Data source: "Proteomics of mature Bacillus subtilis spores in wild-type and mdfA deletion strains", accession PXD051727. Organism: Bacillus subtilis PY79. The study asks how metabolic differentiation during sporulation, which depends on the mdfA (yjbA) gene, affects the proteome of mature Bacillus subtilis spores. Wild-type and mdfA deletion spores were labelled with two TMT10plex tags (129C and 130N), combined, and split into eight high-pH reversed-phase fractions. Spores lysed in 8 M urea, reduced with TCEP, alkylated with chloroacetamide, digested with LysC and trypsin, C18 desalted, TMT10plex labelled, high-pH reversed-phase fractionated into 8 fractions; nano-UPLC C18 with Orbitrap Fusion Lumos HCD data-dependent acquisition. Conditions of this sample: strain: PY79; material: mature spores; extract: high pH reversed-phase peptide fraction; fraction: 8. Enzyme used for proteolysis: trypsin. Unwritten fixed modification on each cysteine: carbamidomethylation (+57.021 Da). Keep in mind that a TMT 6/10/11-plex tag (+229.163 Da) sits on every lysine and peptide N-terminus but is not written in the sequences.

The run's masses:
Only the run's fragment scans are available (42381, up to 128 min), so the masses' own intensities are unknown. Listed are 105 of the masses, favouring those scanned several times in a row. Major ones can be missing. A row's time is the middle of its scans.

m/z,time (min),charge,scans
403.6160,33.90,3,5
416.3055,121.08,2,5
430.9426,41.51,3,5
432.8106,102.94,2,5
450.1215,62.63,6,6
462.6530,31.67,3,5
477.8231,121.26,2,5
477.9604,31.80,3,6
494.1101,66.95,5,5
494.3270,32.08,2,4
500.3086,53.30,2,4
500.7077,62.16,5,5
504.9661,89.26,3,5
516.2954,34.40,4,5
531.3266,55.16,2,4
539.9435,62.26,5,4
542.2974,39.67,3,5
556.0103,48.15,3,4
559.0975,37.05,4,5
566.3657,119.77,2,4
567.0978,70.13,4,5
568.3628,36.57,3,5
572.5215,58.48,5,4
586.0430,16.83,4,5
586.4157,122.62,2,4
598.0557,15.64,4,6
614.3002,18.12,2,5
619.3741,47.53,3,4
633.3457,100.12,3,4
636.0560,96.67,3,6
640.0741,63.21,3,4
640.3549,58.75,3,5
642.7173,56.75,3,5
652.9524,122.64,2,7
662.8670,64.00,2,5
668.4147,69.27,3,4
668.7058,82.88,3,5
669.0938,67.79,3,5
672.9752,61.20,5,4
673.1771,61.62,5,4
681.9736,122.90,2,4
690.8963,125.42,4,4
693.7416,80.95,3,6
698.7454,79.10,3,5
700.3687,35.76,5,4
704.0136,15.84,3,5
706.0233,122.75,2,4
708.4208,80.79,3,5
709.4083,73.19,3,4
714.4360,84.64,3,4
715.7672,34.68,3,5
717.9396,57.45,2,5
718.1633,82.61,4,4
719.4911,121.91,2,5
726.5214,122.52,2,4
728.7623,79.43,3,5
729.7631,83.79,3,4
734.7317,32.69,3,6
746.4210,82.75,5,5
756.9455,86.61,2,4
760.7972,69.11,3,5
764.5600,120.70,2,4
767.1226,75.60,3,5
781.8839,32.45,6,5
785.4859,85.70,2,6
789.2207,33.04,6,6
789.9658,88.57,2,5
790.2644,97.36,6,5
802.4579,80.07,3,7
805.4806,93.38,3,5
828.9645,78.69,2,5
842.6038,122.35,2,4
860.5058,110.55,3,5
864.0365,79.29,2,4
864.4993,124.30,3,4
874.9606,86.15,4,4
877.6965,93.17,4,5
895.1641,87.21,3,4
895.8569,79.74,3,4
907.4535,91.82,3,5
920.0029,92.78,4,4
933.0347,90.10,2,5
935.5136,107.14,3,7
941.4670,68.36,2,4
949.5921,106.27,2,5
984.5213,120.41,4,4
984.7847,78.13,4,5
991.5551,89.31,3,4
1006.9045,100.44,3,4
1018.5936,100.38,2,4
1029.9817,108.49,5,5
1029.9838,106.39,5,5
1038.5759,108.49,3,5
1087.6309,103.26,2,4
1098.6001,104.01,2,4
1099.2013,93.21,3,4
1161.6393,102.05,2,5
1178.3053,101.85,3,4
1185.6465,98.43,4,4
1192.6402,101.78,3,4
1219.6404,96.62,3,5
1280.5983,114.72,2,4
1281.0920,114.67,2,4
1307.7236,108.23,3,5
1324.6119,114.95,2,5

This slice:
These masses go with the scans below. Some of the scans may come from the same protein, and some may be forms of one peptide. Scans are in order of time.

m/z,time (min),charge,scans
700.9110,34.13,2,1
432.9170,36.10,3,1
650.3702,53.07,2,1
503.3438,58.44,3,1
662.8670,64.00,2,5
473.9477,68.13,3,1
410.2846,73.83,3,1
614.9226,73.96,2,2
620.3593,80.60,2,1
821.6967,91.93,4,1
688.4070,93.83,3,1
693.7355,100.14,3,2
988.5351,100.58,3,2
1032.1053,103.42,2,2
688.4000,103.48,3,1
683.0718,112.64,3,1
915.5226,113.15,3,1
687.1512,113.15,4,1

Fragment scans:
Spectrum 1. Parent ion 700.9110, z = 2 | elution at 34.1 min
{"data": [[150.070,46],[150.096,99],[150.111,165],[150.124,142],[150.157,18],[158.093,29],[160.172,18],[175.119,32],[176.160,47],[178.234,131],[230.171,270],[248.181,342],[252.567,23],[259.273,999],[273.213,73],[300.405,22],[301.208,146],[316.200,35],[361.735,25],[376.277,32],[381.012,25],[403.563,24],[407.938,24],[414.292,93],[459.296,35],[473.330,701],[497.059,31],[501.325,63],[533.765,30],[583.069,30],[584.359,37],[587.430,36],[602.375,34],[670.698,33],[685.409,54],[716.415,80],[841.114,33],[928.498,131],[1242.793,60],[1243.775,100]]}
Ranking:
1) ALSTNPDPK, very strong, 99%
Source protein: 3-oxoacyl-[acyl-carrier-protein] synthase 2 (fabF, O34340)
Ion assignments:
230.171: tag ion
273.213: a1
301.208: b1
376.277: y1
414.292: b2
473.330: y2
501.325: b3
584.359: b4-18
602.375: b4
685.409: y4
716.415: b5
928.498: b7

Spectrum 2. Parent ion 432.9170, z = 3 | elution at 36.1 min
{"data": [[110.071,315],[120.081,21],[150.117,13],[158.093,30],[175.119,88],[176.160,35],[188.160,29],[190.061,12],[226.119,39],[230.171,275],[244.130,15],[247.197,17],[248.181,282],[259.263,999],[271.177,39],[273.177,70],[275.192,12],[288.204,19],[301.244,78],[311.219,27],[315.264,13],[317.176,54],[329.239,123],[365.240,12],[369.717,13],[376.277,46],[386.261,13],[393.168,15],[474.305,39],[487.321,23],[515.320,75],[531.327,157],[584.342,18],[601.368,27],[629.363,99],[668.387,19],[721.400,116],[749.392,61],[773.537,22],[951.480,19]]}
Ranking:
1) VWNHGSVIR, very strong, 99%
Source protein: Putative 6-phosphogluconate dehydrogenase YqeC (yqeC, P54448)
Ion assignments:
110.071: imm(H)
158.093: y1-17
175.119: y1
226.119: internal-GSV-18
230.171: tag ion
244.130: internal-GSV
271.177: y2-17
288.204: y2
301.244: a1
329.239: b1
474.305: y4
487.321: a2
515.320: b2
531.327: y5
601.368: a3
629.363: b3
668.387: y6
749.392: b4-17
951.480: y8-17

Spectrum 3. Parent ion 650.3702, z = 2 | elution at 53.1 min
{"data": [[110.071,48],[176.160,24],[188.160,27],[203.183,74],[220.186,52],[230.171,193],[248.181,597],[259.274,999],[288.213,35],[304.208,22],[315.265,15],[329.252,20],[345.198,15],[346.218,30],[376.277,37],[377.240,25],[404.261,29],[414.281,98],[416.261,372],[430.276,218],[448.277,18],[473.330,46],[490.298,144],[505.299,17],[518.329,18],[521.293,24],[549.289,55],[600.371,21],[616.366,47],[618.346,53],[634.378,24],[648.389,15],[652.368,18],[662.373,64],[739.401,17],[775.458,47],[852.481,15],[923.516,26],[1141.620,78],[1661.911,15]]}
Ranking:
1) FAGFSANK, strong, 85%
Source protein: 3-oxoacyl-[acyl-carrier-protein] synthase 2 (fabF, O34340)
Ion assignments:
230.171: tag ion
376.277: y1
377.240: b1
448.277: b2
505.299: b3
648.389: y4
652.368: b4
739.401: b5
852.481: y6
923.516: y7

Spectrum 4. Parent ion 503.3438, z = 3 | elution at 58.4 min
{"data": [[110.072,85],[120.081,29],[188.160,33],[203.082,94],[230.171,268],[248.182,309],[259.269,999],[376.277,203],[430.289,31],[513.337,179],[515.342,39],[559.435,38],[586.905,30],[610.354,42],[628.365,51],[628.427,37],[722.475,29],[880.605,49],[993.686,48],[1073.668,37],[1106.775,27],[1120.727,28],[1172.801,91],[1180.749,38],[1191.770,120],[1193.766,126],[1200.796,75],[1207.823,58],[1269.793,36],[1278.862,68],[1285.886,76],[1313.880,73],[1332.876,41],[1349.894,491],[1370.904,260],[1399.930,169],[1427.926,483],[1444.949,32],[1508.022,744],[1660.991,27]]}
Ranking:
1) ATLIFKK, strong, 90%
Source protein: 3-oxoacyl-[acyl-carrier-protein] synthase 2 (fabF, O34340)
Ion assignments:
120.081: imm(F)
230.171: tag ion
376.277: y1
515.342: b3
628.427: b4
880.605: y3
993.686: y4
1106.775: y5
1207.823: y6
1508.022: parent

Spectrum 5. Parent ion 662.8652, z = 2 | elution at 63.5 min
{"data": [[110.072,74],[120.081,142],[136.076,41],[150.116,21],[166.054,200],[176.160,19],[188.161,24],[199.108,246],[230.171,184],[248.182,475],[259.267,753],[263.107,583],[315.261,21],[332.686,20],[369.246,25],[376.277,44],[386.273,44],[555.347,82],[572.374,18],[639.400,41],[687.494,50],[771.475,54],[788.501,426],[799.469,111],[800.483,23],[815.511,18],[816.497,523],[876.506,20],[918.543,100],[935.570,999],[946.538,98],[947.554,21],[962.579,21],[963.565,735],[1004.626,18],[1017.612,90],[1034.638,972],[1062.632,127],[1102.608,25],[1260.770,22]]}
Ranking:
1) RVSPFFVPM[+15.9949], very strong, 99%
Source protein: 3-oxoacyl-[acyl-carrier-protein] synthase 2 (fabF, O34340)
Ion assignments:
120.081: imm(F)
166.054: y1
199.108: y2-64
230.171: tag ion
263.107: y2
386.273: b1
555.347: b3-17
572.374: b3
788.501: a5
799.469: b5-17
816.497: b5
935.570: a6
946.538: b6-17
963.565: b6
1034.638: a7
1062.632: b7

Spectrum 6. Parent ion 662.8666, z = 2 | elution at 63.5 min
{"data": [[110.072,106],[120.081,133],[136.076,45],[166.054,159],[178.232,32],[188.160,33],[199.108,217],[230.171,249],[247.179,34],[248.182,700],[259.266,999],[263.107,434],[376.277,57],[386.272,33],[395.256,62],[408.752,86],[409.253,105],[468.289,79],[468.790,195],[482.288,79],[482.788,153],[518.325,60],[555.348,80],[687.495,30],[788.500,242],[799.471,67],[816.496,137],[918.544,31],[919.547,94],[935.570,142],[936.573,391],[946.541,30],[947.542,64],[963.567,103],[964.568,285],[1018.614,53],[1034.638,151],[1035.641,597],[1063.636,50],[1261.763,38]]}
The same precursor as scan 5 and at about the same time. Shared peaks include scan 5's b1, b5, b6, y1 and y2.
Ranking:
1) RVSPFFVPM[+15.9949], very strong, 99%
Source protein: 3-oxoacyl-[acyl-carrier-protein] synthase 2 (fabF, O34340)
Ion assignments:
120.081: imm(F)
166.054: y1
199.108: y2-64
230.171: tag ion
263.107: y2
386.272: b1
408.752: b5^2
482.288: b6^2
555.348: b3-17
788.500: a5
799.471: b5-17
816.496: b5
935.570: a6
946.541: b6-17
963.567: b6

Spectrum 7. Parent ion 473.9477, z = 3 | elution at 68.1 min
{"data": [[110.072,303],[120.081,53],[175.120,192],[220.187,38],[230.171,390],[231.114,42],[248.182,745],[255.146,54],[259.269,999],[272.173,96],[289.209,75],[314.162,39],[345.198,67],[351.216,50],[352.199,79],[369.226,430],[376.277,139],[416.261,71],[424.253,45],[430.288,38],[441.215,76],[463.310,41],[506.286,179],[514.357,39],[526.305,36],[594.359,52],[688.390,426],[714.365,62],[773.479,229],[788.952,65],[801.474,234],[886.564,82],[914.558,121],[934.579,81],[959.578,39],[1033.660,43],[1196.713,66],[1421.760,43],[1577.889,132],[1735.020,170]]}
Ranking:
1) EFIS[-18.0106]LLHPPR, weak, 55%
2) E[-18.0106]FISLLHPPR, very weak, 25%
Source protein: Putative 6-phosphogluconate dehydrogenase YqeC (yqeC, P54448), if the peptide is right
Ion assignments (best match):
110.072: imm(H)
120.081: imm(F)
175.120: y1
230.171: tag ion
255.146: y2-17
272.173: y2
351.216: y3-18
352.199: y3-17
369.226: y3
506.286: b2
688.390: b4
773.479: a5
801.474: b5
886.564: a6
914.558: b6

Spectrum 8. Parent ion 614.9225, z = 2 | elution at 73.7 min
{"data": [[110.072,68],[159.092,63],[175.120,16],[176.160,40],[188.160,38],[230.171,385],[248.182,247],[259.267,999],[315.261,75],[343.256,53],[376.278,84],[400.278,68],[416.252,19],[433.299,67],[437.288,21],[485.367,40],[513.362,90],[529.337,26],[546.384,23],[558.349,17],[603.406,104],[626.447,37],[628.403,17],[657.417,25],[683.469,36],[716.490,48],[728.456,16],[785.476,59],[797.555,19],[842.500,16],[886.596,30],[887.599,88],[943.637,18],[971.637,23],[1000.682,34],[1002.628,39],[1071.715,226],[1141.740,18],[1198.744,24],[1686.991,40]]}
Ranking:
1) IGLIGLGK, very strong, 99%
Source protein: Putative 6-phosphogluconate dehydrogenase YqeC (yqeC, P54448)
Ion assignments:
230.171: tag ion
315.261: a1
343.256: b1
376.278: y1
400.278: b2
433.299: y2
485.367: a3
513.362: b3
546.384: y3
603.406: y4
626.447: b4
683.469: b5
716.490: y5
886.596: y7

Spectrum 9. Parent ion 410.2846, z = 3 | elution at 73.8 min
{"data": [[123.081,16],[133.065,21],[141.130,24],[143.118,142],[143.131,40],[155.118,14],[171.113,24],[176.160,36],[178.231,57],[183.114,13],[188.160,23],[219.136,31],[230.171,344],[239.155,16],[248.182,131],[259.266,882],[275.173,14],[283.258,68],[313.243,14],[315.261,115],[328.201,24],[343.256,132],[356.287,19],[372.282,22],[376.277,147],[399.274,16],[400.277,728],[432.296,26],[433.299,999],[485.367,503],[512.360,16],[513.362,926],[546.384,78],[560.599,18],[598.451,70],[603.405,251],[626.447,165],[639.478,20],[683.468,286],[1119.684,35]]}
The same neutral mass as scan 8, in a different charge state and at about the same time. The peaks in common include that scan's b2, b3, b4, b5, y1, y2, y3 and y4.
Ranking:
1) IGLIGLGK, very strong, 99%
Source protein: Putative 6-phosphogluconate dehydrogenase YqeC (yqeC, P54448)
Ion assignments:
143.118: internal-GL-28
171.113: internal-GL
230.171: tag ion
315.261: a1
343.256: b1
372.282: a2
376.277: y1
400.277: b2
433.299: y2
485.367: a3
513.362: b3
546.384: y3
598.451: a4
603.405: y4
626.447: b4
683.468: b5

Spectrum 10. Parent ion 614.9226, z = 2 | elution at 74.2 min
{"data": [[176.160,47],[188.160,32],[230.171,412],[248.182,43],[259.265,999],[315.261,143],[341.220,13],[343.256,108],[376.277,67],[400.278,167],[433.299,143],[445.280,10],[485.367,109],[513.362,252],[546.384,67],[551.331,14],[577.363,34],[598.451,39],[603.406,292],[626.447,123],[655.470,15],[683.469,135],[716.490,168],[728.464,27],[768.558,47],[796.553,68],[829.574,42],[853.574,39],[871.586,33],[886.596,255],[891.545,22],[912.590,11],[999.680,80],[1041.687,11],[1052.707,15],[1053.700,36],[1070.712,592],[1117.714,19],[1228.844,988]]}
The same precursor as scan 8. The peaks in common include scan 8's b4, b5, y1, y2, y3, y4, y5 and y7.
Ranking:
1) IGLIGLGK, very strong, 99%
Source protein: Putative 6-phosphogluconate dehydrogenase YqeC (yqeC, P54448)
Ion assignments:
230.171: tag ion
315.261: a1
341.220: internal-GLIG
343.256: b1
376.277: y1
400.278: b2
433.299: y2
485.367: a3
513.362: b3
546.384: y3
598.451: a4
603.406: y4
626.447: b4
655.470: a5
683.469: b5
716.490: y5
768.558: a6
796.553: b6
829.574: y6
853.574: b7
886.596: y7
1228.844: parent

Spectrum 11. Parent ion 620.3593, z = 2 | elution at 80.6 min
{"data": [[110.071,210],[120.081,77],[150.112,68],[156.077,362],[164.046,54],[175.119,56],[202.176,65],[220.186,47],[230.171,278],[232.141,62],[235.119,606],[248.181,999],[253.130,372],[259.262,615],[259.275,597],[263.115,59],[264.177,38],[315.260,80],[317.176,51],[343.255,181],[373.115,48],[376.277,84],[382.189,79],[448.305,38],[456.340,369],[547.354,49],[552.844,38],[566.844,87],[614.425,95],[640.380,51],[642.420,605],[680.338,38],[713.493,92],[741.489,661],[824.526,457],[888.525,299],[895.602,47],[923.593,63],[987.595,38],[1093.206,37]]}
Ranking:
1) ILWVM[+15.9949]VPH, very strong, 99%
Source protein: Putative 6-phosphogluconate dehydrogenase YqeC (yqeC, P54448)
Ion assignments:
110.071: imm(H)
156.077: y1
230.171: tag ion
235.119: y2-18
253.130: y2
315.260: a1
343.255: b1
456.340: b2
614.425: a3
642.420: b3
713.493: a4
741.489: b4
824.526: b5-64
888.525: b5
923.593: b6-64
987.595: b6

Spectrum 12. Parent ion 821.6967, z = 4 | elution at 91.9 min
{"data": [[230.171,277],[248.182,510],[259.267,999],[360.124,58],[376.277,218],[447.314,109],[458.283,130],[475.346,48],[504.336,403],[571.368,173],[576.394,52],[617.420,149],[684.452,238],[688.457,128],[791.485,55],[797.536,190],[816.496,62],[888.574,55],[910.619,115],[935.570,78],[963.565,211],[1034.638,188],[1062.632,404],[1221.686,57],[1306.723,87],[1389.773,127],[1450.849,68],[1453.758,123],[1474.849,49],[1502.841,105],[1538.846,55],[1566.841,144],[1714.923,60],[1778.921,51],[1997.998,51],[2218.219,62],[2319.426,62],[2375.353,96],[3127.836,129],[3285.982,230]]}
Ranking:
1) RVSPFFVPM[+31.9898]MIPDM[+15.9949]ATGQISIALGAK, very weak, 25%
2) RVSPFFVPMM[+31.9898]IPDM[+15.9949]ATGQISIALGAK, very weak, 15%
Source protein: 3-oxoacyl-[acyl-carrier-protein] synthase 2 (fabF, O34340), if the peptide is right
Ion assignments (best match):
230.171: tag ion
360.124: internal-PDM[+15.9949]
376.277: y1
447.314: y2
504.336: y3
617.420: y4
688.457: y5
816.496: b5
888.574: y7
935.570: a6
963.565: b6
1034.638: a7
1062.632: b7
1453.758: b10
1538.846: a11
1566.841: b11
1778.921: b13

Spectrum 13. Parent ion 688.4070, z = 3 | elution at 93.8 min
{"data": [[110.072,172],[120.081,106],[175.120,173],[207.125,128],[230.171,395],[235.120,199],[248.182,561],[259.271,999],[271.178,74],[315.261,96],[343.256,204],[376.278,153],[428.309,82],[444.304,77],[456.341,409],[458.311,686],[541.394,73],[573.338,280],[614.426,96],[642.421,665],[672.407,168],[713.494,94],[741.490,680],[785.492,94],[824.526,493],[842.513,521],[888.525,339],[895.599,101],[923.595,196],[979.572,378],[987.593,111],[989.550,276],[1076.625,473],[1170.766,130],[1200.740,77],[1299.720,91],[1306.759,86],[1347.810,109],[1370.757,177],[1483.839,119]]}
Relative to scan 11, this peptide measures about 823.50 Da heavier. Recurring here: scan 11's b1, b2, b3, b4, b5 and b6. Shifted by that mass: that scan's y1 to 979.572 (y9 here), y2 to 1076.625 (y10 here).
Ranking:
1) ILWVM[+15.9949]VPHGIVDAVLR, very strong, 99%
Source protein: Putative 6-phosphogluconate dehydrogenase YqeC (yqeC, P54448)
Ion assignments:
110.072: imm(H)
175.120: y1
207.125: internal-PH-28
230.171: tag ion
235.120: internal-PH
271.178: y2-17
315.261: a1
343.256: b1
456.341: b2
458.311: y4
573.338: y5
614.426: a3
642.421: b3
672.407: y6
713.494: a4
741.490: b4
785.492: y7
824.526: b5-64
842.513: y8
888.525: b5
923.595: b6-64
979.572: y9
987.593: b6
1076.625: y10

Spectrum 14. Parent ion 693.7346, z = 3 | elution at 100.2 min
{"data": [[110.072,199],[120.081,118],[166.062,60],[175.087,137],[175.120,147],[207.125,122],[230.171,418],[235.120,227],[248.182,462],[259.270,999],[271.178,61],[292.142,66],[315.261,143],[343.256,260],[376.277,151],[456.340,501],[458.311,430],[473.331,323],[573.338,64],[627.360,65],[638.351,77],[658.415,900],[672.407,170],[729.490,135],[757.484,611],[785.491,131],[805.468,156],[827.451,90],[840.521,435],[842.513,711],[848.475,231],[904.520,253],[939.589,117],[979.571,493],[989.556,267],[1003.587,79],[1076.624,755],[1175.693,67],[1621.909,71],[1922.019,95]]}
Compared with scan 13, the neutral mass is about 15.98 Da heavier. Recurring here: that scan's y1, y4, y5, y6, y7, y8, y9 and y10. Moved by the same mass: that scan's b3 to 658.415, b4 to 757.484, b5 to 904.520, b6 to 1003.587.
Ranking:
1) ILW[+15.9949]VM[+15.9949]VPHGIVDAVLR, strong, 90%
Source protein: Putative 6-phosphogluconate dehydrogenase YqeC (yqeC, P54448)
Ion assignments:
110.072: imm(H)
175.120: y1
207.125: internal-PH-28
230.171: tag ion
235.120: internal-PH
271.178: y2-17
292.142: internal-PHG
315.261: a1
343.256: b1
456.340: b2
458.311: y4
573.338: y5
658.415: b3
672.407: y6
729.490: a4
757.484: b4
785.491: y7
840.521: b5-64
842.513: y8
904.520: b5
939.589: b6-64
979.571: y9
1003.587: b6
1076.624: y10
1175.693: y11
1621.909: b12

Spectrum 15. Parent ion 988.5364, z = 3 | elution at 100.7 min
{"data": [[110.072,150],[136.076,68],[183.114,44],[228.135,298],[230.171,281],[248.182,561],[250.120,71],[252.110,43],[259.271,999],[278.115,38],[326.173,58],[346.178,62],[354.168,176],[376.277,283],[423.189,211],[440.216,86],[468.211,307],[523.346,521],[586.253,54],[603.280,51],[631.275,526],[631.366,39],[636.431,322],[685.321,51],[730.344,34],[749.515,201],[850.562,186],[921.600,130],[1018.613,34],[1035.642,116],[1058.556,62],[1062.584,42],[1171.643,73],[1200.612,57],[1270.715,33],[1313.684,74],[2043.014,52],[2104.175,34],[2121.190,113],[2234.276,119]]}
Ranking:
1) Q[-17.0265]ELNYVLSNSLGFGGHNATLIFK, very weak, 15%
2) QELN[-17.0265]YVLSNSLGFGGHNATLIFK, very weak, 15%
3) QELNYVLSN[-17.0265]SLGFGGHNATLIFK, very weak, 10%
Source protein: 3-oxoacyl-[acyl-carrier-protein] synthase 2 (fabF, O34340), if the peptide is right
Ion assignments (best match):
110.072: imm(H)
136.076: imm(Y)
230.171: tag ion
252.110: internal-GGH
376.277: y1
523.346: y2
636.431: y3
749.515: y4
850.562: y5
921.600: y6
1018.613: y7-17
1035.642: y7
2043.014: b17
2104.175: y18

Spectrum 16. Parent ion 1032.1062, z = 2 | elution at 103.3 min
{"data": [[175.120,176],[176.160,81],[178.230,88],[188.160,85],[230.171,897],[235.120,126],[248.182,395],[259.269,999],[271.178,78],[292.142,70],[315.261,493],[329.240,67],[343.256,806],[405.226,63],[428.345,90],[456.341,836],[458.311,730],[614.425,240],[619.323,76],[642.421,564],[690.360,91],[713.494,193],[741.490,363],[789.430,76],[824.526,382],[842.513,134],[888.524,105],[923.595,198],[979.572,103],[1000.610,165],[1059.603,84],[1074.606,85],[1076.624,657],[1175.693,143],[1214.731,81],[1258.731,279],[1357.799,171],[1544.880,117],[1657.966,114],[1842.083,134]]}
Same neutral mass as scan 13, in a different charge state, but 9 min later. Recurring here: that scan's b3, b4, b5, y1, y4, y8, y9 and y10.
Ranking:
1) ILWVM[+15.9949]VPHGIVDAVLR, very strong, 99%
Source protein: Putative 6-phosphogluconate dehydrogenase YqeC (yqeC, P54448)
Ion assignments:
175.120: y1
230.171: tag ion
235.120: internal-PH
271.178: y2-17
292.142: internal-PHG
315.261: a1
343.256: b1
405.226: internal-PHGI
428.345: a2
456.341: b2
458.311: y4
614.425: a3
619.323: internal-PHGIVD
642.421: b3
713.494: a4
741.490: b4
824.526: b5-64
842.513: y8
888.524: b5
923.595: b6-64
979.572: y9
1059.603: y10-17
1076.624: y10
1175.693: y11
1214.731: b9-64
1258.731: y12-64
1357.799: y13-64

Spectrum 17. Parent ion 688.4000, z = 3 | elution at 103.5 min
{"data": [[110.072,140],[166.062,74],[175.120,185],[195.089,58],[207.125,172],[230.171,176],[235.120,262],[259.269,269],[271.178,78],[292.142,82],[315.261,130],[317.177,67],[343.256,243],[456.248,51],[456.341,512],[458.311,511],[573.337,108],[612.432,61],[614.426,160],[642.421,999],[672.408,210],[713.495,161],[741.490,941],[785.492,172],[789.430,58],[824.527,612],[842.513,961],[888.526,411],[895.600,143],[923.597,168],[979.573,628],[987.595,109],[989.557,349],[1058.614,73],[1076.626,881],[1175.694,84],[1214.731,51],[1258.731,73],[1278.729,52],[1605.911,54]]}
Same neutral mass as scan 16, at another charge and at about the same time. Recurring here: that scan's b4, b5, y1, y4, y8, y9, y10 and y11.
Ranking:
1) ILWVM[+15.9949]VPHGIVDAVLR, strong, 90%
Source protein: Putative 6-phosphogluconate dehydrogenase YqeC (yqeC, P54448)
Ion assignments:
110.072: imm(H)
175.120: y1
195.089: internal-HG
207.125: internal-PH-28
230.171: tag ion
235.120: internal-PH
271.178: y2-17
292.142: internal-PHG
315.261: a1
343.256: b1
456.341: b2
458.311: y4
573.337: y5
614.426: a3
642.421: b3
672.408: y6
713.495: a4
741.490: b4
785.492: y7
824.527: b5-64
842.513: y8
888.526: b5
923.597: b6-64
979.573: y9
987.595: b6
1058.614: y10-18
1076.626: y10
1175.694: y11
1214.731: b9-64
1258.731: y12-64
1278.729: b9
1605.911: b12

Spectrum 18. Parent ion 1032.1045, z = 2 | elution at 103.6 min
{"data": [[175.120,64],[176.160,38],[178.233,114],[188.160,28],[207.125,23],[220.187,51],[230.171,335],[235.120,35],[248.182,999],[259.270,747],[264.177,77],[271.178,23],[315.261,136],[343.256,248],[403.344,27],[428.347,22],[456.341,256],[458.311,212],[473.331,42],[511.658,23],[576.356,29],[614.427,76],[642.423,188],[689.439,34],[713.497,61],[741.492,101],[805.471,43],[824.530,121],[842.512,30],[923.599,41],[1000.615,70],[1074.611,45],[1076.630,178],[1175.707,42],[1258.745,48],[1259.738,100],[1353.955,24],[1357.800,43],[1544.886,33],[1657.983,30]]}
Same precursor as scan 16 and at about the same time. Shared peaks include that scan's b2, b3, b4, y1, y4, y8, y10 and y11.
Ranking:
1) ILWVM[+15.9949]VPHGIVDAVLR, very strong, 99%
Source protein: Putative 6-phosphogluconate dehydrogenase YqeC (yqeC, P54448)
Ion assignments:
175.120: y1
230.171: tag ion
271.178: y2-17
315.261: a1
343.256: b1
428.347: a2
456.341: b2
458.311: y4
614.427: a3
642.423: b3
713.497: a4
741.492: b4
824.530: b5-64
842.512: y8
923.599: b6-64
1076.630: y10
1175.707: y11
1357.800: y13-64

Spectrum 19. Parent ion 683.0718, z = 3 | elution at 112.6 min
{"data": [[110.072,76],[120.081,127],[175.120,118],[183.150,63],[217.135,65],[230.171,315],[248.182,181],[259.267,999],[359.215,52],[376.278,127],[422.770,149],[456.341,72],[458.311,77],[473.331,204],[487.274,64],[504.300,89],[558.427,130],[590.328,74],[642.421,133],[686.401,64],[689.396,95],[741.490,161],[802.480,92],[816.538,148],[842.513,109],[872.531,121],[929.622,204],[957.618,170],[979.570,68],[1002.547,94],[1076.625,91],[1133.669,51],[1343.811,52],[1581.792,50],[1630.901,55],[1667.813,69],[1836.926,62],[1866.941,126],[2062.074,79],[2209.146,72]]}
Compared with scan 17, the neutral mass is about 15.98 Da lighter. Shared peaks include that scan's b2, b3, b4, y1, y4, y8, y9 and y10. Moved by the same mass: scan 17's b5 to 872.531.
Ranking:
1) ILWVMVPHGIVDAVLR, very strong, 99%
Source protein: Putative 6-phosphogluconate dehydrogenase YqeC (yqeC, P54448)
Ion assignments:
110.072: imm(H)
175.120: y1
230.171: tag ion
456.341: b2
458.311: y4
642.421: b3
741.490: b4
842.513: y8
872.531: b5
979.570: y9
1076.625: y10

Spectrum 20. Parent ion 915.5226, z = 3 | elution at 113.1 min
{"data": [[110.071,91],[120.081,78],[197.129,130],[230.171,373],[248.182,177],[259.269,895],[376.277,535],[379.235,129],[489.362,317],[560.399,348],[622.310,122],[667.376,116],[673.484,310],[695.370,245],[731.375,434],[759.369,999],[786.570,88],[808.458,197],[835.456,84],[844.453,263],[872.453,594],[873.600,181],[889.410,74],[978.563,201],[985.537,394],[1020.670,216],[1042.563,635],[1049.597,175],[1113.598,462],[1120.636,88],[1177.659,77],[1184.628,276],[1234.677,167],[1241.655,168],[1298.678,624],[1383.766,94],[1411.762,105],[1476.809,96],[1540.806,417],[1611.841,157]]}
Ranking:
1) SM[+15.9949]TGHLLGAAGGIEAIFSILAIK, strong, 90%
Source protein: 3-oxoacyl-[acyl-carrier-protein] synthase 2 (fabF, O34340)
Ion assignments:
110.071: imm(H)
120.081: imm(F)
230.171: tag ion
376.277: y1
489.362: y2
560.399: y3
622.310: b4
673.484: y4
695.370: b5-64
731.375: a5
759.369: b5
786.570: y5
808.458: b6-64
844.453: a6
872.453: b6
873.600: y6
978.563: b8-64
985.537: b7
1020.670: y7
1042.563: b8
1049.597: b9-64
1113.598: b9
1120.636: b10-64
1177.659: b11-64
1184.628: b10
1234.677: b12-64
1241.655: b11
1298.678: b12
1383.766: a13
1411.762: b13
1476.809: b14-64
1540.806: b14
1611.841: b15

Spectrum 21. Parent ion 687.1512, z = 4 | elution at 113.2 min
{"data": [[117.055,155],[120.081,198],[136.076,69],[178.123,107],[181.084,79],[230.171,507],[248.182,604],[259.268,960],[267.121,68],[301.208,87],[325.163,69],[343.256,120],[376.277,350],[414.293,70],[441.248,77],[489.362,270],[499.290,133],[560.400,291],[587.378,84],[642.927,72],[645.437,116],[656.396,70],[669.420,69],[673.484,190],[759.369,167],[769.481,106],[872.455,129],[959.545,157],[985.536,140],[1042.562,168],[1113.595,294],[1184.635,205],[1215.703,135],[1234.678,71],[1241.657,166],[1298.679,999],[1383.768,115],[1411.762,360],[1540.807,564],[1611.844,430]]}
Ranking:
1) SM[+15.9949]TGHLLGAAGGIEAIFSILAIK with an M+1 precursor, strong, 95%
Source protein: 3-oxoacyl-[acyl-carrier-protein] synthase 2 (fabF, O34340)
Ion assignments:
120.081: imm(F)
230.171: tag ion
376.277: y1
489.362: y2
560.400: y3
673.484: y4
759.369: b5
872.455: b6
985.536: b7
1042.562: b8
1113.595: b9
1184.635: b10
1234.678: b12-64
1241.657: b11
1298.679: b12
1383.768: a13
1411.762: b13
1540.807: b14
1611.844: b15

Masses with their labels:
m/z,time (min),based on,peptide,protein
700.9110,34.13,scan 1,ALSTNPDPK,fabF
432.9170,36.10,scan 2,VWNHGSVIR,yqeC
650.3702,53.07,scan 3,FAGFSANK,fabF
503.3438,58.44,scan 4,ATLIFKK,fabF
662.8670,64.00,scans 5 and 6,RVSPFFVPM[+15.9949],fabF
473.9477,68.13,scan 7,EFIS[-18.0106]LLHPPR (uncertain),"yqeC, if the peptide is right"
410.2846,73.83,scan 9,IGLIGLGK,yqeC
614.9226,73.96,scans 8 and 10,IGLIGLGK,yqeC
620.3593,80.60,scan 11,ILWVM[+15.9949]VPH,yqeC
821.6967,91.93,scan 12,RVSPFFVPM[+31.9898]MIPDM[+15.9949]ATGQISIALGAK (only a guess),"fabF, if the peptide is right"
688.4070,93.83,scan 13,ILWVM[+15.9949]VPHGIVDAVLR,yqeC
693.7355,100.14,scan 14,ILW[+15.9949]VM[+15.9949]VPHGIVDAVLR,yqeC
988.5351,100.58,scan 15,Q[-17.0265]ELNYVLSNSLGFGGHNATLIFK (only a guess),"fabF, if the peptide is right"
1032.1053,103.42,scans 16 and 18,ILWVM[+15.9949]VPHGIVDAVLR,yqeC
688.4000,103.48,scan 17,ILWVM[+15.9949]VPHGIVDAVLR,yqeC
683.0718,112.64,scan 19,ILWVMVPHGIVDAVLR,yqeC
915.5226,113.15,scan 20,SM[+15.9949]TGHLLGAAGGIEAIFSILAIK,fabF
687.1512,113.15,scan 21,SM[+15.9949]TGHLLGAAGGIEAIFSILAIK with an M+1 precursor,fabF

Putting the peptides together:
- Scans 1, 3, 4, 5, 6, 20 and 21: 5 peptides of 3-oxoacyl-[acyl-carrier-protein] synthase 2 (fabF, O34340). These scans cover residues 129-137, 200-216, 336-358 and 404-410 of its 413 residues. Scans 12 and 15 may belong here too.
- Scans 2, 8, 9, 10, 11, 13, 14, 16, 17, 18 and 19: 4 peptides of Putative 6-phosphogluconate dehydrogenase YqeC (yqeC, P54448). These scans cover residues 3-10, 62-77 and 206-214 of its 297 residues. Scan 7 may belong here too.